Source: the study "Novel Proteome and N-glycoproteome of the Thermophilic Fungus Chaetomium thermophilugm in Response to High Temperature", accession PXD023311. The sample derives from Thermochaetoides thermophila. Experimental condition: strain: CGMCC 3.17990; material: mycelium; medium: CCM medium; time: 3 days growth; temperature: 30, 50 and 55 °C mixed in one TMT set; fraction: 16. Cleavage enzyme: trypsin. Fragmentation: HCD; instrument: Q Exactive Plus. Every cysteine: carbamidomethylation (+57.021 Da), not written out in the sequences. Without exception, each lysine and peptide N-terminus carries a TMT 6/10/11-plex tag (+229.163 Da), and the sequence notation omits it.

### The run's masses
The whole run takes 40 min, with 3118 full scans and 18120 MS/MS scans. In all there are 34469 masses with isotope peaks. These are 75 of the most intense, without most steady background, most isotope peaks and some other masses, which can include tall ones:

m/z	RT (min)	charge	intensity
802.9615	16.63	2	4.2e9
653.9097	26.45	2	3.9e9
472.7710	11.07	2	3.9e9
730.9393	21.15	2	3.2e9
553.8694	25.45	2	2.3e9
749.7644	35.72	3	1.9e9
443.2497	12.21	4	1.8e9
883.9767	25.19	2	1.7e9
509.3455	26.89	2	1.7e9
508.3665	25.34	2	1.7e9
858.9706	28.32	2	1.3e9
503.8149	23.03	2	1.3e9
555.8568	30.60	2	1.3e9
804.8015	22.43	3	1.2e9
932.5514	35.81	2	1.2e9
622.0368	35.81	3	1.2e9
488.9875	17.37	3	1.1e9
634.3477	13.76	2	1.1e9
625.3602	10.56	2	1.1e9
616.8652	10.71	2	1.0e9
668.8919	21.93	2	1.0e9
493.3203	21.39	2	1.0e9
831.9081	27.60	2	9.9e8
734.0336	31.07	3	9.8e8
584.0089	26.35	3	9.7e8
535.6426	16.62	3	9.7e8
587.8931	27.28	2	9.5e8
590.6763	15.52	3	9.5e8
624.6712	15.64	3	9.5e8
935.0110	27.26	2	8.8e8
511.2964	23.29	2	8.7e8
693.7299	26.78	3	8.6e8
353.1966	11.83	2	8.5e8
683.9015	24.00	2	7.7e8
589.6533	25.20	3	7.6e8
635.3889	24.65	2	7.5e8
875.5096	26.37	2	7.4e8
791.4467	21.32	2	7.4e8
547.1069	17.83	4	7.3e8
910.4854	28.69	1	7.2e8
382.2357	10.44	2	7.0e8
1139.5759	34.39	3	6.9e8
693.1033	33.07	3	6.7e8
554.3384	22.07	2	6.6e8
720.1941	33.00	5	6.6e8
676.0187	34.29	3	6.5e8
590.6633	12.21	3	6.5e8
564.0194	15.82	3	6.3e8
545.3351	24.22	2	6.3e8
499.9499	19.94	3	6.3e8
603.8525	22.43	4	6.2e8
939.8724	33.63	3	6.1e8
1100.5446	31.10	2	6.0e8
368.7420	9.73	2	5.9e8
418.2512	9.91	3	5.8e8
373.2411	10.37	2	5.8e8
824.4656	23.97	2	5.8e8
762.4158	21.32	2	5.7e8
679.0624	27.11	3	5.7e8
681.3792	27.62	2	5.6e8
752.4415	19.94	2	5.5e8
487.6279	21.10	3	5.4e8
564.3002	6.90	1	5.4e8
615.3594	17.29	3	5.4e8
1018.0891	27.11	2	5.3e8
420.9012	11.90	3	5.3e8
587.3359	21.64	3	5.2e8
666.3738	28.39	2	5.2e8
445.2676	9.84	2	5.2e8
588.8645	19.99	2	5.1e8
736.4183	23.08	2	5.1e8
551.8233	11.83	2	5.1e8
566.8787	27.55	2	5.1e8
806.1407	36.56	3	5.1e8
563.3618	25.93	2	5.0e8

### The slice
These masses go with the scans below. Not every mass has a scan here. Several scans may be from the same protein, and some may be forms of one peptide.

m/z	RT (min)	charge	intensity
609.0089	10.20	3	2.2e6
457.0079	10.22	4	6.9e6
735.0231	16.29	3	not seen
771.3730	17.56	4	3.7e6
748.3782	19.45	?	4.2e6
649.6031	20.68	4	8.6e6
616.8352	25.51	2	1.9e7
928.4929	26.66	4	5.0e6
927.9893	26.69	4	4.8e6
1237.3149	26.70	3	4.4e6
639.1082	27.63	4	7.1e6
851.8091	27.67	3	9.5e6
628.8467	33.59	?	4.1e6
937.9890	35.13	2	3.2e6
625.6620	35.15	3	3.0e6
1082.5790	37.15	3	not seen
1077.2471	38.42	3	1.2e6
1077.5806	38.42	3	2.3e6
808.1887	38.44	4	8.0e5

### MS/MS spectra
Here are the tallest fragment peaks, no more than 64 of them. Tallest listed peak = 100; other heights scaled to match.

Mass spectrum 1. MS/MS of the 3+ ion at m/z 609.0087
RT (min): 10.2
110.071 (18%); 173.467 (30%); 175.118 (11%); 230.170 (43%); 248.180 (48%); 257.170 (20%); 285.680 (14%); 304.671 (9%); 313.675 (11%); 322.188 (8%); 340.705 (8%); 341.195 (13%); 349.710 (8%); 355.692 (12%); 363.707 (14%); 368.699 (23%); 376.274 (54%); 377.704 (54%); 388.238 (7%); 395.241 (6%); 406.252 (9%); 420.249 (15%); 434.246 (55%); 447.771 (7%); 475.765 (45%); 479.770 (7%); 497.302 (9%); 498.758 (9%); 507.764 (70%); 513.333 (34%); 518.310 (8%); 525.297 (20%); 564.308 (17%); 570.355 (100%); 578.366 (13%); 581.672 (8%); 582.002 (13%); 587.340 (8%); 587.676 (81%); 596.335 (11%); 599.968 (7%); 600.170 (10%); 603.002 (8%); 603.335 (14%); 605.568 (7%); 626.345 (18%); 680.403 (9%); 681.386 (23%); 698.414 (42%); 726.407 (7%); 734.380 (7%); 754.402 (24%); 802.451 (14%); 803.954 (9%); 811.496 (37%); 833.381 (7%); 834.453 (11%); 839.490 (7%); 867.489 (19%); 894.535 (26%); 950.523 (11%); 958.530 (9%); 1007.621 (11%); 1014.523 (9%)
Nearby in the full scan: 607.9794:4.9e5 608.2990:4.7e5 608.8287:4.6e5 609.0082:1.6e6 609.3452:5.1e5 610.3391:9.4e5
Explained peaks:
* 376.274 = y_1 +K
* 513.333 = y_2 +H
* 257.170 = y_2^2
* 570.355 = y_3 +G
* 285.680 = y_3^2
* 698.414 = y_4 +Q
* 349.710 = y_4^2
* 811.496 = y_5 +L
* 406.252 = y_5^2
* 958.530 = y_6 +M(+15.99)
* 479.770 = y_6^2
* 388.238 = b_2 +TG
* 525.297 = b_3 +H
* 626.345 = b_4 +T
* 313.675 = b_4^2
* 754.402 = b_5 +Q
* 377.704 = b_5^2
* 867.489 = b_6 +L
* 434.246 = b_6^2
* 1014.523 = b_7 +M(+15.99)
* 507.764 = b_7^2
* 564.308 = b_8^2 +L
* 680.403 = y_4-18
* 681.386 = y_4-17
* 341.195 = y_4-17^2
* 894.535 = y_6-64
* 447.771 = y_6-64^2
* 1007.621 = y_7-64
* 304.671 = b_4-18^2
* 368.699 = b_5-18^2
* 950.523 = b_7-64
* 498.758 = b_7-18^2
* 497.302 = a_3
* 726.407 = a_5
* 839.490 = a_6
* 587.676 = parent-64^3
* 603.002 = parent-18^3
* 603.335 = parent-17^3
* 110.071 = imm(H)
* 230.170 = cleaved tag
Suggested sequence: TGHTQLM(+15.99)LQGHK, secure
From: Putative transcriptional repressor protein (CTHT_0070220, G0SHJ3, Chaetomium thermophilum)

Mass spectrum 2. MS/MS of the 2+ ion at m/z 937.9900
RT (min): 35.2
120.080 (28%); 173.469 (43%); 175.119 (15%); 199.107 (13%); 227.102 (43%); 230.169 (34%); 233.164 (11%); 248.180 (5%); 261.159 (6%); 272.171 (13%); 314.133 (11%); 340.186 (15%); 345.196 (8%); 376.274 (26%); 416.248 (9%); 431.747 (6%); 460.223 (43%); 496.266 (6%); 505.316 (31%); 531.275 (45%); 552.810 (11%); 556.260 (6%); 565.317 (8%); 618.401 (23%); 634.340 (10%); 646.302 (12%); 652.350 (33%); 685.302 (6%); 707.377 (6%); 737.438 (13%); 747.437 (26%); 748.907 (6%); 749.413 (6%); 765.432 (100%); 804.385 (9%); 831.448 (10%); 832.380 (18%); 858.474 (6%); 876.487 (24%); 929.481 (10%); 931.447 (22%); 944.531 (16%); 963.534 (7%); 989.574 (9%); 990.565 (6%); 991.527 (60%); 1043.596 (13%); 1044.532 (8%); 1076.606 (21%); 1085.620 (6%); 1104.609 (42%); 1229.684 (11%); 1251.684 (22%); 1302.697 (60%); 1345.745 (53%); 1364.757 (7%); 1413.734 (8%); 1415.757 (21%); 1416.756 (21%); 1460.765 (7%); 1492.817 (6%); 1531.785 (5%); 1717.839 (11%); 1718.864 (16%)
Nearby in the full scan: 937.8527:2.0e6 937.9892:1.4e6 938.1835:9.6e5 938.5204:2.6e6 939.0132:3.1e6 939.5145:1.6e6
Explained peaks:
* 175.119 = y_1 +R
* 272.171 = y_2 +P
* 831.448 = y_7
* 944.531 = y_8 +I
* 1043.596 = y_9 +V
* 1229.684 = y_10 +W
* 1415.757 = y_11 +W
* 345.196 = b_1 +D
* 460.223 = b_2 +D
* 646.302 = b_3 +W
* 832.380 = b_4 +W
* 931.447 = b_5 +V
* 1044.532 = b_6 +I
* 804.385 = a_4
* 929.481 = parent-17^2
* 120.080 = imm(F)
* 230.169 = cleaved tag
* 1416.756 = y_11 iso1
Suggested sequence: DDWWVIFNQAVPR, secure
From: Putative transcriptional repressor protein (CTHT_0070220, G0SHJ3, Chaetomium thermophilum)

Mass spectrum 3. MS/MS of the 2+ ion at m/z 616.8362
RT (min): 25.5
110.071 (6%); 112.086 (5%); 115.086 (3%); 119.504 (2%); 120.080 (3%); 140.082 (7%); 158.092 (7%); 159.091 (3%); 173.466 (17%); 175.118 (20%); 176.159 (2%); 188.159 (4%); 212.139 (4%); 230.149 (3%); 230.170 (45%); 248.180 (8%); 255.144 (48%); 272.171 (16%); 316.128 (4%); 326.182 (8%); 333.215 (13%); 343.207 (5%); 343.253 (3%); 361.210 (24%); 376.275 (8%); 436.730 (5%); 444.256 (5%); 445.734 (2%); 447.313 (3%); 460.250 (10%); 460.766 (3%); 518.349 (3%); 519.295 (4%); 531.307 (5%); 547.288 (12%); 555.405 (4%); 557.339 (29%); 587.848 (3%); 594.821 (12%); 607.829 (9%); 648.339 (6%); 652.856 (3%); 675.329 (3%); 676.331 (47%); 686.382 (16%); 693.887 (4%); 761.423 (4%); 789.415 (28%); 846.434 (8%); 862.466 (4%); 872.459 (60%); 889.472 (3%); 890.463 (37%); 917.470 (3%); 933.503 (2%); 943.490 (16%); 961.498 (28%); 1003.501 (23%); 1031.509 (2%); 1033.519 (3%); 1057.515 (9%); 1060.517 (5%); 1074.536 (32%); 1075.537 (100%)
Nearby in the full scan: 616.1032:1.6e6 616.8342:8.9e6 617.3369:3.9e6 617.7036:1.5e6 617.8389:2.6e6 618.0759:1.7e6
Explained peaks:
* 175.118 = y_1 +R
* 272.171 = y_2 +P
* 343.207 = y_3 +A
* 444.256 = y_4 +T
* 557.339 = y_5 +L
* 686.382 = y_6 +E
* 872.459 = y_7 +W
* 436.730 = y_7^2
* 361.210 = b_1 +M
* 547.288 = b_2 +W
* 676.331 = b_3 +E
* 789.415 = b_4 +L
* 890.463 = b_5 +T
* 961.498 = b_6 +A
* 158.092 = y_1-17
* 255.144 = y_2-17
* 326.182 = y_3-17
* 943.490 = b_6-18
* 333.215 = a_1
* 519.295 = a_2
* 648.339 = a_3
* 761.423 = a_4
* 862.466 = a_5
* 933.503 = a_6
* 607.829 = parent-18^2
* 316.128 = internal WE
* 112.086 = imm(R-17)
* 159.091 = imm(W)
* 230.170 = cleaved tag
Suggested sequence: MWELTAPR, secure
From: Putative transcriptional repressor protein (CTHT_0070220, G0SHJ3, Chaetomium thermophilum)

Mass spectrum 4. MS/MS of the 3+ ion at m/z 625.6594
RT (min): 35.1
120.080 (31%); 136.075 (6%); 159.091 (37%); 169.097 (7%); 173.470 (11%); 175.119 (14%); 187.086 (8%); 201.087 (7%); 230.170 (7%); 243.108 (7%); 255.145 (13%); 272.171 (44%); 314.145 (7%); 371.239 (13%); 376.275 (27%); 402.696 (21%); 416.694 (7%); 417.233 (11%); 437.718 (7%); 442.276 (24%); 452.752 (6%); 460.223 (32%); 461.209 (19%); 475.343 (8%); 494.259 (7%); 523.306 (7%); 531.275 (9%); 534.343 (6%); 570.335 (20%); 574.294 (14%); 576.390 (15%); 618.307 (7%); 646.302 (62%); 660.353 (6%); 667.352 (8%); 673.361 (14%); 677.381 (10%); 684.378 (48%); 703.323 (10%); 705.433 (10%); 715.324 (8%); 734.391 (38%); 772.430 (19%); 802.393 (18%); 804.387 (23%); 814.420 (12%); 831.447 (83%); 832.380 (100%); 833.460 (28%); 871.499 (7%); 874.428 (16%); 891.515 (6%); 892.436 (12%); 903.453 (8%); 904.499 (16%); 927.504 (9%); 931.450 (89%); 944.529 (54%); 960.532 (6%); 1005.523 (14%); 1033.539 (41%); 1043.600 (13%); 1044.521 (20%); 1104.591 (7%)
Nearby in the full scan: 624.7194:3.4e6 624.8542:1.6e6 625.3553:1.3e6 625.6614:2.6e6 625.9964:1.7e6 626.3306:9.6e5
The same neutral mass as scan 2, at another charge and at about the same time. Recurring here: scan 2's b_3, b_4, b_5, y_1, y_2, y_7, y_8 and y_9.
Explained peaks:
* 175.119 = y_1 +R
* 272.171 = y_2 +P
* 371.239 = y_3 +V
* 442.276 = y_4 +A
* 570.335 = y_5 +Q
* 684.378 = y_6 +N
* 831.447 = y_7 +F
* 944.529 = y_8 +I
* 1043.600 = y_9 +V
* 460.223 = b_2 +DD
* 646.302 = b_3 +W
* 832.380 = b_4 +W
* 931.450 = b_5 +V
* 255.145 = y_2-17
* 667.352 = y_6-17
* 814.420 = y_7-17
* 927.504 = y_8-17
* 618.307 = a_3
* 804.387 = a_4
* 903.453 = a_5
* 243.108 = internal NQ
* 314.145 = internal NQA
* 120.080 = imm(F)
* 159.091 = imm(W)
* 230.170 = cleaved tag
Suggested sequence: DDWWVIFNQAVPR, secure
From: Putative transcriptional repressor protein (CTHT_0070220, G0SHJ3, Chaetomium thermophilum)
Likely also present: WDPYTLVVVLGNDR (3+, m/z 626.01): y_4 461.209, b_2 531.275, y_5 574.294, y_6 673.361, y_7 772.430, y_8 871.499, b_5 892.436, b_6 1005.523, b_7 1104.591

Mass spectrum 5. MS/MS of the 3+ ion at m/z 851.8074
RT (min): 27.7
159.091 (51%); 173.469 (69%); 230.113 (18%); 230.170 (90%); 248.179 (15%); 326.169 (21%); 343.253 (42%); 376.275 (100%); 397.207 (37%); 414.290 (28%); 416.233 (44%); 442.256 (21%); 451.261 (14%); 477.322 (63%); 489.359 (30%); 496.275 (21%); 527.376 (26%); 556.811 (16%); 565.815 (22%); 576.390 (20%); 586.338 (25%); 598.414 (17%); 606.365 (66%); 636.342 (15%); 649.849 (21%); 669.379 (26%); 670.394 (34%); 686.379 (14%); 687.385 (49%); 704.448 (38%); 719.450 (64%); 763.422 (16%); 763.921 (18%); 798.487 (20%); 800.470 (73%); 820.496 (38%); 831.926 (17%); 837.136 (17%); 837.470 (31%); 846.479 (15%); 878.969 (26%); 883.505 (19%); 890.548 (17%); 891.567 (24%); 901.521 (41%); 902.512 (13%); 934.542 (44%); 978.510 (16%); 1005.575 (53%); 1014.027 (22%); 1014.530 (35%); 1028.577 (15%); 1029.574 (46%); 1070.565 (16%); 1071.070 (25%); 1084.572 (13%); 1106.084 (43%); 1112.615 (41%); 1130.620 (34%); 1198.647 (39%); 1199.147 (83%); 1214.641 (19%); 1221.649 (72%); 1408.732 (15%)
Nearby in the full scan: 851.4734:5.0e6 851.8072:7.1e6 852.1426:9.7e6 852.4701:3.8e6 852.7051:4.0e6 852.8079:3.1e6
Explained peaks:
* 376.275 = y_1 +K
* 576.390 = y_3 +TV
* 891.567 = y_6 +TTL
* 670.394 = y_9^2 +RYE
* 763.422 = y_11^2 +AD
* 978.510 = y_15^2
* 1014.027 = y_16^2 +A
* 1070.565 = y_17^2 +I
* 1106.084 = y_18^2 +A
* 343.253 = b_1 +L
* 414.290 = b_2 +A
* 527.376 = b_3 +I
* 598.414 = b_4 +A
* 798.487 = b_6 +AE
* 1028.577 = b_8 +TE
* 1214.641 = b_10 +AD
* 831.926 = b_13^2 +RYE
* 230.170 = cleaved tag
* 763.921 = y_11^2 iso1
* 1014.530 = y_16^2 iso1
* 1071.070 = y_17^2 iso1
Suggested sequence: LAIAAETEADRYETTLTVK, probable
From: Ubiquitin carboxyl-terminal hydrolase (CTHT_0047410, G0S9W4, Chaetomium thermophilum)

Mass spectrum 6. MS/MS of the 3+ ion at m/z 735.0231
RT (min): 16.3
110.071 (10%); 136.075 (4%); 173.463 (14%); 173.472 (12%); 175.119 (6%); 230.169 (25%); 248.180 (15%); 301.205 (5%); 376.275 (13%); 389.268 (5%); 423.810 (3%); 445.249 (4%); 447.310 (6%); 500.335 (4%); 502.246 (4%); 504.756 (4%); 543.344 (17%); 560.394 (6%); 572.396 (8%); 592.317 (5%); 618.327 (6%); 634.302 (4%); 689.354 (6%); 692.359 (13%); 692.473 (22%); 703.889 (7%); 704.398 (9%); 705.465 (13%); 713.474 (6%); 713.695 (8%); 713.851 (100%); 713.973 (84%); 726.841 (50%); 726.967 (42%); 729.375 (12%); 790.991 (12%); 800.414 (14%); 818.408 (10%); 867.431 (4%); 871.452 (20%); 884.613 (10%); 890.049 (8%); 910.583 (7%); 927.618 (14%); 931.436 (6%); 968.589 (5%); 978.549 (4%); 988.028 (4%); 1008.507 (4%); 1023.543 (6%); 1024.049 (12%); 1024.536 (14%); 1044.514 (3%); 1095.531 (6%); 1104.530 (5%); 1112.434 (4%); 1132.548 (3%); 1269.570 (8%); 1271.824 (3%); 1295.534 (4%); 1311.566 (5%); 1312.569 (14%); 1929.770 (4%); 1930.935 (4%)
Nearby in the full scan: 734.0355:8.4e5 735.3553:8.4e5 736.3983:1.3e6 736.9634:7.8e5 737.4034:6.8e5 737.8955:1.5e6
Explained peaks:
* 175.119 = y_1 +R
* 445.249 = y_4 +AQA
* 592.317 = y_5 +F
* 729.375 = y_6 +H
* 800.414 = y_7 +A
* 871.452 = y_8 +A
* 1008.507 = y_9 +H
* 504.756 = y_9^2
* 1095.531 = y_10 +S
* 301.205 = b_1 +A
* 634.302 = b_4 +M(+15.99)GE
* 726.841 = y_13-18^2
* 931.436 = b_7-64
* 1044.514 = b_8-64
* 110.071 = imm(H)
* 230.169 = cleaved tag
Suggested sequence: AM(+15.99)GEVM(+15.99)DLSHAAHFAQAR, secure
From: L-lactate dehydrogenase (CTHT_0055530, G0SC13, Chaetomium thermophilum)

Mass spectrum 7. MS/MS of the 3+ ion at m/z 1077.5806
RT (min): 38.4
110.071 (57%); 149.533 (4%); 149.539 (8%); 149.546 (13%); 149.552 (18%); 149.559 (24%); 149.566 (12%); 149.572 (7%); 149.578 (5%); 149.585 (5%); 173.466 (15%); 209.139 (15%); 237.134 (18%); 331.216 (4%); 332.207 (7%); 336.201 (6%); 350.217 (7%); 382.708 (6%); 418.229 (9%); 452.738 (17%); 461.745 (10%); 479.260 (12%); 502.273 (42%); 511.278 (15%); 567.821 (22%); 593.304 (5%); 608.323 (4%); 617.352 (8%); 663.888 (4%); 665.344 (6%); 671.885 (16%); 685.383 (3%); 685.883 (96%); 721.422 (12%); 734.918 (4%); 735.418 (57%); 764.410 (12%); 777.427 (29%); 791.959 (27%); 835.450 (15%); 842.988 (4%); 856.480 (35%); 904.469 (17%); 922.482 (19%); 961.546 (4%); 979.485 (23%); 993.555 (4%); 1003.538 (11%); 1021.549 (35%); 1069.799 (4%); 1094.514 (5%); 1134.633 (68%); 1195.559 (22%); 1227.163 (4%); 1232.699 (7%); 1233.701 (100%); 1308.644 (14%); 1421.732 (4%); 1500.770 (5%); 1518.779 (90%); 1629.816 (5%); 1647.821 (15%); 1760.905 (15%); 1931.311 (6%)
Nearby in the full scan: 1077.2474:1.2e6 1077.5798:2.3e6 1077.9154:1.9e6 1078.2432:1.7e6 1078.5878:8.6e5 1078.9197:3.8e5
Explained peaks:
* 593.304 = y_5
* 777.427 = y_7 +AI
* 979.485 = y_9 +SD
* 1094.514 = y_10 +D
* 1195.559 = y_11 +T
* 1308.644 = y_12 +I
* 1421.732 = y_13 +I
* 1518.779 = y_14 +P
* 1647.821 = y_15 +E
* 1760.905 = y_16 +L
* 331.216 = b_1 +T
* 608.323 = b_3 +NY
* 665.344 = b_4 +G
* 764.410 = b_5 +V
* 835.450 = b_6 +A
* 922.482 = b_7 +S
* 1021.549 = b_8 +V
* 1134.633 = b_9 +L
* 1233.701 = b_10 +V
* 685.883 = b_11^2 +H
* 735.418 = b_12^2 +V
* 791.959 = b_13^2 +L
* 856.480 = b_14^2 +E
* 961.546 = b_16^2 +PI
* 1227.163 = b_21^2
* 1500.770 = y_14-18
* 1629.816 = y_15-18
* 904.469 = b_7-18
* 1003.538 = b_8-18
* 993.555 = a_8
* 209.139 = internal VH-28
* 237.134 = internal VH
* 336.201 = internal VHV
* 350.217 = internal LVH
* 479.260 = internal HVLE
* 110.071 = imm(H)
Suggested sequence: TNYGVASVLVHVLEPIITDSDAIMTVSR picked at isotope +1, secure
From: L-lactate dehydrogenase (CTHT_0055530, G0SC13, Chaetomium thermophilum)

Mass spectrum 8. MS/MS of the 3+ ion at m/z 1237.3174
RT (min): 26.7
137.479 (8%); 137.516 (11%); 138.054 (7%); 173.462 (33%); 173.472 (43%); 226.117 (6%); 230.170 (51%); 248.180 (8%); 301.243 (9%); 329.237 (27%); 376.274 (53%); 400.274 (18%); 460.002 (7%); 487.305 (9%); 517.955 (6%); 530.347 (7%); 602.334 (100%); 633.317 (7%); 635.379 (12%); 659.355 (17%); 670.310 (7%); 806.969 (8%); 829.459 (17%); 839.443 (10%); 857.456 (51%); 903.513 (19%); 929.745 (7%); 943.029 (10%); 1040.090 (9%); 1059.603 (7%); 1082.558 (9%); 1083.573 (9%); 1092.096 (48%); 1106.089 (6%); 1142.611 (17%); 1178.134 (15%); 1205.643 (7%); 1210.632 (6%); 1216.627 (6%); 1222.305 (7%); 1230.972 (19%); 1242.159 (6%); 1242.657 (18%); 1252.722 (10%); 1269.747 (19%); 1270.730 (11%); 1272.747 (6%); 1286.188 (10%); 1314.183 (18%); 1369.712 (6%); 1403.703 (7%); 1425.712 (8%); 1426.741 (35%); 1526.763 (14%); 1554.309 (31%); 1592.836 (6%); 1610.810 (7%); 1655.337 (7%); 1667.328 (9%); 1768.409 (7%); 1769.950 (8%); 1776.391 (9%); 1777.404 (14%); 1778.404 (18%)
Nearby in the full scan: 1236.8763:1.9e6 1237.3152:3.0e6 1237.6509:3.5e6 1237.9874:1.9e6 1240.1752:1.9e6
Explained peaks:
* 376.274 = y_1 +K
* 903.513 = y_6
* 1059.603 = y_7 +R
* 1269.747 = y_9 +PI
* 635.379 = y_9^2
* 943.029 = y_14^2
* 1092.096 = y_18^2
* 1142.611 = y_19^2 +T
* 1178.134 = y_20^2 +A
* 1242.159 = y_22^2 +GA
* 1314.183 = y_24^2 +GS
* 1426.741 = y_26^2 +PQ
* 1554.309 = y_29^2 +GPT
* 1655.337 = y_31^2 +SD
* 329.237 = b_1 +V
* 400.274 = b_2 +A
* 487.305 = b_3 +S
* 602.334 = b_4 +D
* 659.355 = b_5 +G
* 857.456 = b_7 +PT
* 1082.558 = b_9 +PQ
* 1425.712 = b_14
* 1526.763 = b_15 +T
* 1403.703 = b_27^2
* 1667.328 = b_32^2
* 1252.722 = y_9-17
* 1083.573 = y_18-17^2
* 1369.712 = y_25-17^2
* 839.443 = b_7-18
* 301.243 = a_1
* 829.459 = a_7
* 1230.972 = parent-18^3
* 226.117 = internal PQ
* 230.170 = cleaved tag
* 1242.657 = y_22^2 iso1
Suggested sequence: VASDGPTPQGSGAATPGGSWSTQIPIRPALMDK picked at isotope +1, secure
From: J domain-containing protein (CTHT_0047810, G0SAU4, Chaetomium thermophilum)

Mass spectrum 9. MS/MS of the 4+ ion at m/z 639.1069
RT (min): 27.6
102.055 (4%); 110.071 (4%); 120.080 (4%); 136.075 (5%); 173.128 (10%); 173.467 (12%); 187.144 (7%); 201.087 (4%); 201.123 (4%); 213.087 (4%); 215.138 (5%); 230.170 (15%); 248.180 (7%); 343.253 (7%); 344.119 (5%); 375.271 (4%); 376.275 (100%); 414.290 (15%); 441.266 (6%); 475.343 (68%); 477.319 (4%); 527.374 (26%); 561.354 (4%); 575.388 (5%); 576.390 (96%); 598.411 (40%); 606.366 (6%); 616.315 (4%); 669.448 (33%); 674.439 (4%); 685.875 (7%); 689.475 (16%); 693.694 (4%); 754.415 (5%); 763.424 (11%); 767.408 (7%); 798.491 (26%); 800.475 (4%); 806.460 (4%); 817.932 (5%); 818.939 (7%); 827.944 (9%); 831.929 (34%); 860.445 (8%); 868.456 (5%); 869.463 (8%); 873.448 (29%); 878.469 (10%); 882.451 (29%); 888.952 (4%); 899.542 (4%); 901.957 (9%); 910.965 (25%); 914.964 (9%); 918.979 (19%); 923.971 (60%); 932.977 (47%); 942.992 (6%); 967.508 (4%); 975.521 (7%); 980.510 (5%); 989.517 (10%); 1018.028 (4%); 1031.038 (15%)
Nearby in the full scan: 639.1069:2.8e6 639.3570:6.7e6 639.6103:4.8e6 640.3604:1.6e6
The same neutral mass as scan 5, in a different charge state and at about the same time. Recurring here: that scan's b_2, b_3, b_4, b_6, b_13^2, y_1, y_3 and y_11^2.
Explained peaks:
* 376.275 = y_1 +K
* 475.343 = y_2 +V
* 576.390 = y_3 +T
* 689.475 = y_4 +L
* 763.424 = y_11^2
* 827.944 = y_12^2 +E
* 878.469 = y_13^2 +T
* 942.992 = y_14^2 +E
* 343.253 = b_1 +L
* 414.290 = b_2 +A
* 527.374 = b_3 +I
* 598.411 = b_4 +A
* 669.448 = b_5 +A
* 798.491 = b_6 +E
* 899.542 = b_7 +T
* 685.875 = b_11^2
* 767.408 = b_12^2 +Y
* 831.929 = b_13^2 +E
* 882.451 = b_14^2 +T
* 932.977 = b_15^2 +T
* 989.517 = b_16^2 +L
* 754.415 = y_11-18^2
* 818.939 = y_12-18^2
* 869.463 = y_13-18^2
* 873.448 = b_14-18^2
* 923.971 = b_15-18^2
* 980.510 = b_16-18^2
* 1031.038 = b_17-18^2
* 173.128 = internal TV-28
* 187.144 = internal TL-28
* 201.087 = internal AE
* 201.123 = internal TV
* 215.138 = internal TL
* 102.055 = imm(E)
* 136.075 = imm(Y)
* 230.170 = cleaved tag
Suggested sequence: LAIAAETEADRYETTLTVK, secure
From: Ubiquitin carboxyl-terminal hydrolase (CTHT_0047410, G0S9W4, Chaetomium thermophilum)

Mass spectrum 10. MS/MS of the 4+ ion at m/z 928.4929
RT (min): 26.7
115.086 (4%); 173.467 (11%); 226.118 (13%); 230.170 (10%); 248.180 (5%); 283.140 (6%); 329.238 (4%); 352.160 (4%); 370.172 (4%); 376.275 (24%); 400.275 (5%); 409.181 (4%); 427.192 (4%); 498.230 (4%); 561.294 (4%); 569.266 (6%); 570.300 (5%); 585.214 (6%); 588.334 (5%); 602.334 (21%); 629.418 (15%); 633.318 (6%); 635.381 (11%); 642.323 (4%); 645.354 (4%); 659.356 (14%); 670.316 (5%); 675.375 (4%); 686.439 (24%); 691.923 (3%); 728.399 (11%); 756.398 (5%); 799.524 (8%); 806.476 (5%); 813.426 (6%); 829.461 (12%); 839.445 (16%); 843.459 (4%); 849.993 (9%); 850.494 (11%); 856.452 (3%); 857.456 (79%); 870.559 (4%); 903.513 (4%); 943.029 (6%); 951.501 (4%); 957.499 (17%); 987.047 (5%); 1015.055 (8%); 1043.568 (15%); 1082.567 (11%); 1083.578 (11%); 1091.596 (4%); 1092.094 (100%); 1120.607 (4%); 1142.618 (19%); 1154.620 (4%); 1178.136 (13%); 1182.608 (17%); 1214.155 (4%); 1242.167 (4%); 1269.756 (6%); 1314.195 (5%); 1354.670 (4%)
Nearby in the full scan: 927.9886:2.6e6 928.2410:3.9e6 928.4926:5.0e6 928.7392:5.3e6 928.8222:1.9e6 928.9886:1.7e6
Explained peaks:
* 376.275 = y_1 +K
* 903.513 = y_6
* 1269.756 = y_9 +PIR
* 635.381 = y_9^2
* 691.923 = y_10^2 +I
* 849.993 = y_13^2 +STQ
* 943.029 = y_14^2 +W
* 1015.055 = y_16^2 +GS
* 1043.568 = y_17^2 +G
* 1092.094 = y_18^2 +P
* 728.399 = y_18^3
* 1142.618 = y_19^2 +T
* 1178.136 = y_20^2 +A
* 1242.167 = y_22^2 +GA
* 1314.195 = y_24^2 +GS
* 951.501 = y_26^3 +PQ
* 329.238 = b_1 +V
* 400.275 = b_2 +A
* 602.334 = b_4 +SD
* 659.356 = b_5 +G
* 857.456 = b_7 +PT
* 1082.567 = b_9 +PQ
* 1354.670 = b_13
* 1083.578 = y_18-17^2
* 839.445 = b_7-18
* 829.461 = a_7
* 226.118 = internal PQ
* 283.140 = internal PQG
* 370.172 = internal PQGS
* 427.192 = internal PQGSG
* 498.230 = internal PQGSGA
* 230.170 = cleaved tag
* 850.494 = y_13^2 iso1
Suggested sequence: VASDGPTPQGSGAATPGGSWSTQIPIRPALMDK picked at isotope +2, secure
From: J domain-containing protein (CTHT_0047810, G0SAU4, Chaetomium thermophilum)

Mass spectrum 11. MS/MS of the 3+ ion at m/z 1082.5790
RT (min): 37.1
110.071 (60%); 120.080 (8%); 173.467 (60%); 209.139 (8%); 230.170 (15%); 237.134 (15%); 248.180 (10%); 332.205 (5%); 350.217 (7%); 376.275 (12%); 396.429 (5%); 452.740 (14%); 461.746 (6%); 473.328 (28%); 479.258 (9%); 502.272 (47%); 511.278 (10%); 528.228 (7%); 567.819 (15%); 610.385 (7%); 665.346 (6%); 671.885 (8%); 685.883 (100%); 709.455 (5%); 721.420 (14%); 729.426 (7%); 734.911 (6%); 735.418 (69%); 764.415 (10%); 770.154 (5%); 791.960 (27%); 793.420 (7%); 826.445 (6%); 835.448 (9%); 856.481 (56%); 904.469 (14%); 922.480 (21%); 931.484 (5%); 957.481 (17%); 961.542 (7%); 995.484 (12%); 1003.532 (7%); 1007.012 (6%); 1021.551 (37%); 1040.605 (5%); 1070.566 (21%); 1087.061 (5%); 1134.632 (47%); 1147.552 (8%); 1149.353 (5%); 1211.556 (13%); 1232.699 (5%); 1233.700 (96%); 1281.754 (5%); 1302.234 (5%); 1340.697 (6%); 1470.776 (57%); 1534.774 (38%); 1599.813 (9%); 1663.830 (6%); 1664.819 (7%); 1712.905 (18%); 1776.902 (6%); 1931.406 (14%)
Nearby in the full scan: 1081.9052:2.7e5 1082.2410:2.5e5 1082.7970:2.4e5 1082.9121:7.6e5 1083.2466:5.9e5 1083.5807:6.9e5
Explained peaks:
* 793.420 = y_7
* 995.484 = y_9 +SD
* 1211.556 = y_11 +TD
* 1534.774 = y_14 +PII
* 1663.830 = y_15 +E
* 1776.902 = y_16 +L
* 1007.012 = y_18^2 +HV
* 665.346 = b_4
* 764.415 = b_5 +V
* 835.448 = b_6 +A
* 922.480 = b_7 +S
* 1021.551 = b_8 +V
* 1134.632 = b_9 +L
* 1233.700 = b_10 +V
* 685.883 = b_11^2 +H
* 735.418 = b_12^2 +V
* 791.960 = b_13^2 +L
* 856.481 = b_14^2 +E
* 961.542 = b_16^2 +PI
* 729.426 = y_7-64
* 931.484 = y_9-64
* 1147.552 = y_11-64
* 1470.776 = y_14-64
* 1599.813 = y_15-64
* 1712.905 = y_16-64
* 904.469 = b_7-18
* 1003.532 = b_8-18
* 209.139 = internal VH-28
* 237.134 = internal VH
* 350.217 = internal LVH
* 479.258 = internal HVLE
* 110.071 = imm(H)
* 230.170 = cleaved tag
Suggested sequence: TNYGVASVLVHVLEPIITDSDAIM(+15.99)TVSR, secure
From: L-lactate dehydrogenase (CTHT_0055530, G0SC13, Chaetomium thermophilum)

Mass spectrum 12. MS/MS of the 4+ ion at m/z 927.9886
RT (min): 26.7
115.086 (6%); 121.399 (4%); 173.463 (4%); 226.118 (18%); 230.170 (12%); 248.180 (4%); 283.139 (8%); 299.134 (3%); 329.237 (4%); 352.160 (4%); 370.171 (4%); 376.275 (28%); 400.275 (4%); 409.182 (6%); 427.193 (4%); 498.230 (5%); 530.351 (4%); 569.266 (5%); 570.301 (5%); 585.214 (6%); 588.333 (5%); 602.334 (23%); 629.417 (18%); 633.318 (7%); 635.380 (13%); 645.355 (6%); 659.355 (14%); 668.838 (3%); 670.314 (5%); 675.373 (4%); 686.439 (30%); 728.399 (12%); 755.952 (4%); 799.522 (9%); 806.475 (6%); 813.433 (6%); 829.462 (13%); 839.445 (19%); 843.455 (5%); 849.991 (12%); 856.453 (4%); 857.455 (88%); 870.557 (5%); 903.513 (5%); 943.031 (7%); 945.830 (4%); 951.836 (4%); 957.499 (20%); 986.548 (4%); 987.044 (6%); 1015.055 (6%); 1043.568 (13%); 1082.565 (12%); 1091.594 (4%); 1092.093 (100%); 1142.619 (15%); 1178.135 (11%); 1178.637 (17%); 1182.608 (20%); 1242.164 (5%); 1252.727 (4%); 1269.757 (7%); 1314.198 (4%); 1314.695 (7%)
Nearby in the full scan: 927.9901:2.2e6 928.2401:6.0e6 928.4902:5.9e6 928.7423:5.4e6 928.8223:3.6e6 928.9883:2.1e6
Explained peaks:
* 376.275 = y_1 +K
* 903.513 = y_6
* 1269.757 = y_9 +PIR
* 635.380 = y_9^2
* 755.952 = y_11^2 +QI
* 849.991 = y_13^2 +ST
* 943.031 = y_14^2 +W
* 986.548 = y_15^2 +S
* 1015.055 = y_16^2 +G
* 1043.568 = y_17^2 +G
* 1092.093 = y_18^2 +P
* 728.399 = y_18^3
* 1142.619 = y_19^2 +T
* 1178.135 = y_20^2 +A
* 1242.164 = y_22^2 +GA
* 1314.198 = y_24^2 +GS
* 329.237 = b_1 +V
* 400.275 = b_2 +A
* 602.334 = b_4 +SD
* 659.355 = b_5 +G
* 857.455 = b_7 +PT
* 1082.565 = b_9 +PQ
* 1252.727 = y_9-17
* 839.445 = b_7-18
* 829.462 = a_7
* 226.118 = internal PQ
* 283.139 = internal PQG
* 299.134 = internal PGGS
* 370.171 = internal PQGS
* 427.193 = internal PQGSG
* 498.230 = internal PQGSGA
* 230.170 = cleaved tag
* 987.044 = y_15^2 iso1
* 1178.637 = y_20^2 iso1
* 1314.695 = y_24^2 iso1
Suggested sequence: VASDGPTPQGSGAATPGGSWSTQIPIRPALMDK, secure
From: J domain-containing protein (CTHT_0047810, G0SAU4, Chaetomium thermophilum)

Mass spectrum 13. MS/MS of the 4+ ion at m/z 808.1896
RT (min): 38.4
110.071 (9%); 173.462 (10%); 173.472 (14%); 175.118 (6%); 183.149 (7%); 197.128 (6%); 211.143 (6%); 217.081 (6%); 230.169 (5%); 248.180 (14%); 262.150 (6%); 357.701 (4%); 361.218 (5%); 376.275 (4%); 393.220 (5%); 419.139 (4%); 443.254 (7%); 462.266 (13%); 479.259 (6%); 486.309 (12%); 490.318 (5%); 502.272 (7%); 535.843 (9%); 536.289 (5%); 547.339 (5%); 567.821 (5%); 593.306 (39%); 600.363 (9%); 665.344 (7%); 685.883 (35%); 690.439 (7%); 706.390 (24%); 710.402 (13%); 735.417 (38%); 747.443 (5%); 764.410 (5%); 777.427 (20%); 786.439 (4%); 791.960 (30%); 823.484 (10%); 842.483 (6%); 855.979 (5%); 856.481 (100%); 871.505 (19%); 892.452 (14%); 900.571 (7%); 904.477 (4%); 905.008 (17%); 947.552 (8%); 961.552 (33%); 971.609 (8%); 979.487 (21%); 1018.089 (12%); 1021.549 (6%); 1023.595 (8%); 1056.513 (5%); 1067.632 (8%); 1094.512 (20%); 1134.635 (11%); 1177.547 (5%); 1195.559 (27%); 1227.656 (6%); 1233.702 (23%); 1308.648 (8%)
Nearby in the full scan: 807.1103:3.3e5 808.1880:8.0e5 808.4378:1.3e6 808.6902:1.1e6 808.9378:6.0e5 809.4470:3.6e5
Compared with scan 11, this peptide measures about 15.99 Da lighter. The peaks in common include that scan's b_8, b_9, b_10, b_11^2, b_12^2, b_13^2, b_14^2 and b_16^2. Moved by the same mass: that scan's y_7 to 777.427, y_9 to 979.487, y_11 to 1195.559.
Explained peaks:
* 175.118 = y_1 +R
* 262.150 = y_2 +S
* 361.218 = y_3 +V
* 462.266 = y_4 +T
* 593.306 = y_5 +M
* 706.390 = y_6 +I
* 777.427 = y_7 +A
* 892.452 = y_8 +D
* 979.487 = y_9 +S
* 1094.512 = y_10 +D
* 1195.559 = y_11 +T
* 1308.648 = y_12 +I
* 665.344 = b_4
* 764.410 = b_5 +V
* 1021.549 = b_8 +ASV
* 1134.635 = b_9 +L
* 1233.702 = b_10 +V
* 685.883 = b_11^2 +H
* 735.417 = b_12^2 +V
* 791.960 = b_13^2 +L
* 856.481 = b_14^2 +E
* 905.008 = b_15^2 +P
* 961.552 = b_16^2 +I
* 1018.089 = b_17^2 +I
* 1177.547 = y_11-18
* 904.477 = b_7-18
* 183.149 = internal PI-28
* 211.143 = internal PI
* 217.081 = internal TD
* 419.139 = internal TDSD
* 479.259 = internal HVLE
* 110.071 = imm(H)
* 230.169 = cleaved tag
Suggested sequence: TNYGVASVLVHVLEPIITDSDAIMTVSR, secure
From: L-lactate dehydrogenase (CTHT_0055530, G0SC13, Chaetomium thermophilum)

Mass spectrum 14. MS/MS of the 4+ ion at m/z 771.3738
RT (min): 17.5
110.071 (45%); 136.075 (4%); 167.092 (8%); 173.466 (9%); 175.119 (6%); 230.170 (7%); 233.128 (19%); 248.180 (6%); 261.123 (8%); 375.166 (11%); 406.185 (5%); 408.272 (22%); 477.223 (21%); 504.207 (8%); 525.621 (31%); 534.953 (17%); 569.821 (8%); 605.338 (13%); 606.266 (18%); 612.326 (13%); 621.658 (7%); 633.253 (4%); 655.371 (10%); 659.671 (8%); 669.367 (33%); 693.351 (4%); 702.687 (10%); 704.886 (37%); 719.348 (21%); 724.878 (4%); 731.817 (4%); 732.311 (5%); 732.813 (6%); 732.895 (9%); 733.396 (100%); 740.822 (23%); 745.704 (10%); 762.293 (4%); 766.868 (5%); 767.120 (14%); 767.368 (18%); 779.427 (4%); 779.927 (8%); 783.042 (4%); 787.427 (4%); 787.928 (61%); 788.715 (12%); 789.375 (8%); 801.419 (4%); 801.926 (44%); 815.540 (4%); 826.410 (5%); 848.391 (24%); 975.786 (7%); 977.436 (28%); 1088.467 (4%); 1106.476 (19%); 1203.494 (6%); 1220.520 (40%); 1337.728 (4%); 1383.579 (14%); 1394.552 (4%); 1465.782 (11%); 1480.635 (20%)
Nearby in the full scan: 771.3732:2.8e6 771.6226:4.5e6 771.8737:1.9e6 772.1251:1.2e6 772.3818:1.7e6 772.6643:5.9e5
Explained peaks:
* 175.119 = y_1 +R
* 406.185 = y_3 +CA
* 477.223 = y_4 +A
* 606.266 = y_5 +E
* 719.348 = y_6 +L
* 848.391 = y_7 +E
* 977.436 = y_8 +E
* 1106.476 = y_9 +E
* 1220.520 = y_10 +N
* 1383.579 = y_11 +Y
* 1480.635 = y_12 +P
* 740.822 = y_12^2
* 815.540 = b_3 +LKD
* 408.272 = b_3^2
* 569.821 = b_5^2 +YC
* 605.338 = b_6^2 +A
* 1337.728 = b_7 +Q
* 669.367 = b_7^2
* 704.886 = b_8^2 +A
* 1465.782 = b_9 +G
* 733.396 = b_9^2
* 801.926 = b_10^2 +H
* 534.953 = b_10^3
* 621.658 = b_12^3 +PY
* 659.671 = b_13^3 +N
* 702.687 = b_14^3 +E
* 745.704 = b_15^3 +E
* 788.715 = b_16^3 +E
* 826.410 = b_17^3 +L
* 1088.467 = y_9-18
* 1203.494 = y_10-17
* 731.817 = y_12-18^2
* 732.311 = y_12-17^2
* 724.878 = b_9-17^2
* 766.868 = parent-18^4
* 767.120 = parent-17^4
* 233.128 = internal PY-28
* 261.123 = internal PY
* 375.166 = internal PYN
* 504.207 = internal PYNE
* 633.253 = internal PYNEE
* 762.293 = internal PYNEEE
* 110.071 = imm(H)
* 136.075 = imm(Y)
* 230.170 = cleaved tag
* 732.813 = y_12-17^2 iso1
* 767.368 = parent-17^4 iso1
Suggested sequence: LKDYCAQAGHPYNEEELEACAR, secure
From: L-lactate dehydrogenase (CTHT_0055530, G0SC13, Chaetomium thermophilum)

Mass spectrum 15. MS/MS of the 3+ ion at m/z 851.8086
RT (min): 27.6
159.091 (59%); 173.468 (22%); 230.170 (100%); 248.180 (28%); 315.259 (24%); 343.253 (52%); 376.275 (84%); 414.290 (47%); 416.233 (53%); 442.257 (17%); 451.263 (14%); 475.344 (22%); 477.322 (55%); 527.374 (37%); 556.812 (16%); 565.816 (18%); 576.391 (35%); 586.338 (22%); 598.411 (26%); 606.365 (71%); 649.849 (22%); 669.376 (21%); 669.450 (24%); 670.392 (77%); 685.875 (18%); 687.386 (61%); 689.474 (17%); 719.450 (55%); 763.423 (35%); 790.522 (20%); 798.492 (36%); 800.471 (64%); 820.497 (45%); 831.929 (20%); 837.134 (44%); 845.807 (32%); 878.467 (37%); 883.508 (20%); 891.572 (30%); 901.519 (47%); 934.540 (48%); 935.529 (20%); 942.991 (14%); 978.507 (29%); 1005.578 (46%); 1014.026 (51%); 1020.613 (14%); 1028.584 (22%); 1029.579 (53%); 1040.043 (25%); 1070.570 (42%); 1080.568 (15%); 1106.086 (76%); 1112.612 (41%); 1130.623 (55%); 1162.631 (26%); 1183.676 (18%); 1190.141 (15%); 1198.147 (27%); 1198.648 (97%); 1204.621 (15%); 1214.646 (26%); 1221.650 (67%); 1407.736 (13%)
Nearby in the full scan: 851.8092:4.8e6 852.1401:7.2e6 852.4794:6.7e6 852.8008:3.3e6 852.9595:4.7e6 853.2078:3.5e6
The same precursor as scan 5 and at about the same time. Shared peaks include scan 5's y_3, y_6, y_9^2, y_11^2, y_15^2, y_16^2, y_17^2 and y_18^2.
Explained peaks:
* 376.275 = y_1 +K
* 475.344 = y_2 +V
* 576.391 = y_3 +T
* 689.474 = y_4 +L
* 790.522 = y_5 +T
* 891.572 = y_6 +T
* 1020.613 = y_7 +E
* 1183.676 = y_8 +Y
* 670.392 = y_9^2 +R
* 763.423 = y_11^2 +AD
* 878.467 = y_13^2 +TE
* 942.991 = y_14^2 +E
* 978.507 = y_15^2 +A
* 1014.026 = y_16^2 +A
* 1070.570 = y_17^2 +I
* 1106.086 = y_18^2 +A
* 343.253 = b_1 +L
* 414.290 = b_2 +A
* 527.374 = b_3 +I
* 598.411 = b_4 +A
* 669.450 = b_5 +A
* 798.492 = b_6 +E
* 1028.584 = b_8 +TE
* 1214.646 = b_10 +AD
* 685.875 = b_11^2 +R
* 831.929 = b_13^2 +YE
* 1040.043 = b_17^2
* 1080.568 = b_18-18^2
* 315.259 = a_1
* 845.807 = parent-18^3
* 230.170 = cleaved tag
Suggested sequence: LAIAAETEADRYETTLTVK, secure
From: Ubiquitin carboxyl-terminal hydrolase (CTHT_0047410, G0S9W4, Chaetomium thermophilum)

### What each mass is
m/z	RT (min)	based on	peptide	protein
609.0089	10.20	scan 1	TGHTQLM(+15.99)LQGHK	Putative transcriptional repressor protein (G0SHJ3)
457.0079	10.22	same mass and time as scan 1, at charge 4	TGHTQLM(+15.99)LQGHK	Putative transcriptional repressor protein (G0SHJ3)
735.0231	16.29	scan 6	AM(+15.99)GEVM(+15.99)DLSHAAHFAQAR	L-lactate dehydrogenase (G0SC13)
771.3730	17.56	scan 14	LKDYCAQAGHPYNEEELEACAR	L-lactate dehydrogenase (G0SC13)
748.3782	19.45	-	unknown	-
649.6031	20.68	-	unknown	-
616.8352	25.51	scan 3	MWELTAPR	Putative transcriptional repressor protein (G0SHJ3)
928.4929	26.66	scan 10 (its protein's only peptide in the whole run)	VASDGPTPQGSGAATPGGSWSTQIPIRPALMDK picked at isotope +2	J domain-containing protein (G0SAU4) (rests on one peptide)
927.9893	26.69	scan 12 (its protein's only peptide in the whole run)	VASDGPTPQGSGAATPGGSWSTQIPIRPALMDK	J domain-containing protein (G0SAU4) (rests on one peptide)
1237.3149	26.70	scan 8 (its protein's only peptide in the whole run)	VASDGPTPQGSGAATPGGSWSTQIPIRPALMDK picked at isotope +1	J domain-containing protein (G0SAU4) (rests on one peptide)
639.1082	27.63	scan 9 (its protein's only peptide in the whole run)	LAIAAETEADRYETTLTVK	Ubiquitin carboxyl-terminal hydrolase (G0S9W4) (rests on one peptide)
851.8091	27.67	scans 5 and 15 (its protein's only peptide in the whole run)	LAIAAETEADRYETTLTVK	Ubiquitin carboxyl-terminal hydrolase (G0S9W4) (rests on one peptide)
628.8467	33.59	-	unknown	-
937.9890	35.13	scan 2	DDWWVIFNQAVPR	Putative transcriptional repressor protein (G0SHJ3)
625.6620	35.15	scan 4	DDWWVIFNQAVPR	Putative transcriptional repressor protein (G0SHJ3)
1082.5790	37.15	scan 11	TNYGVASVLVHVLEPIITDSDAIM(+15.99)TVSR	L-lactate dehydrogenase (G0SC13)
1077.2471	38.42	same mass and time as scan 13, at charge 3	TNYGVASVLVHVLEPIITDSDAIMTVSR	L-lactate dehydrogenase (G0SC13)
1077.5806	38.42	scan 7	TNYGVASVLVHVLEPIITDSDAIMTVSR picked at isotope +1	L-lactate dehydrogenase (G0SC13)
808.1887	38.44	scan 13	TNYGVASVLVHVLEPIITDSDAIMTVSR	L-lactate dehydrogenase (G0SC13)

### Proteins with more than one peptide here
- Scans 1, 2, 3 and 4: 3 peptides of Putative transcriptional repressor protein (CTHT_0070220, G0SHJ3, Chaetomium thermophilum). These scans cover residues 288-300, 514-521 and 573-584 of its 624 residues.
- Scans 6, 7, 11, 13 and 14: 3 peptides of L-lactate dehydrogenase (CTHT_0055530, G0SC13, Chaetomium thermophilum). These scans cover residues 48-65, 199-220 and 236-263 of its 316 residues.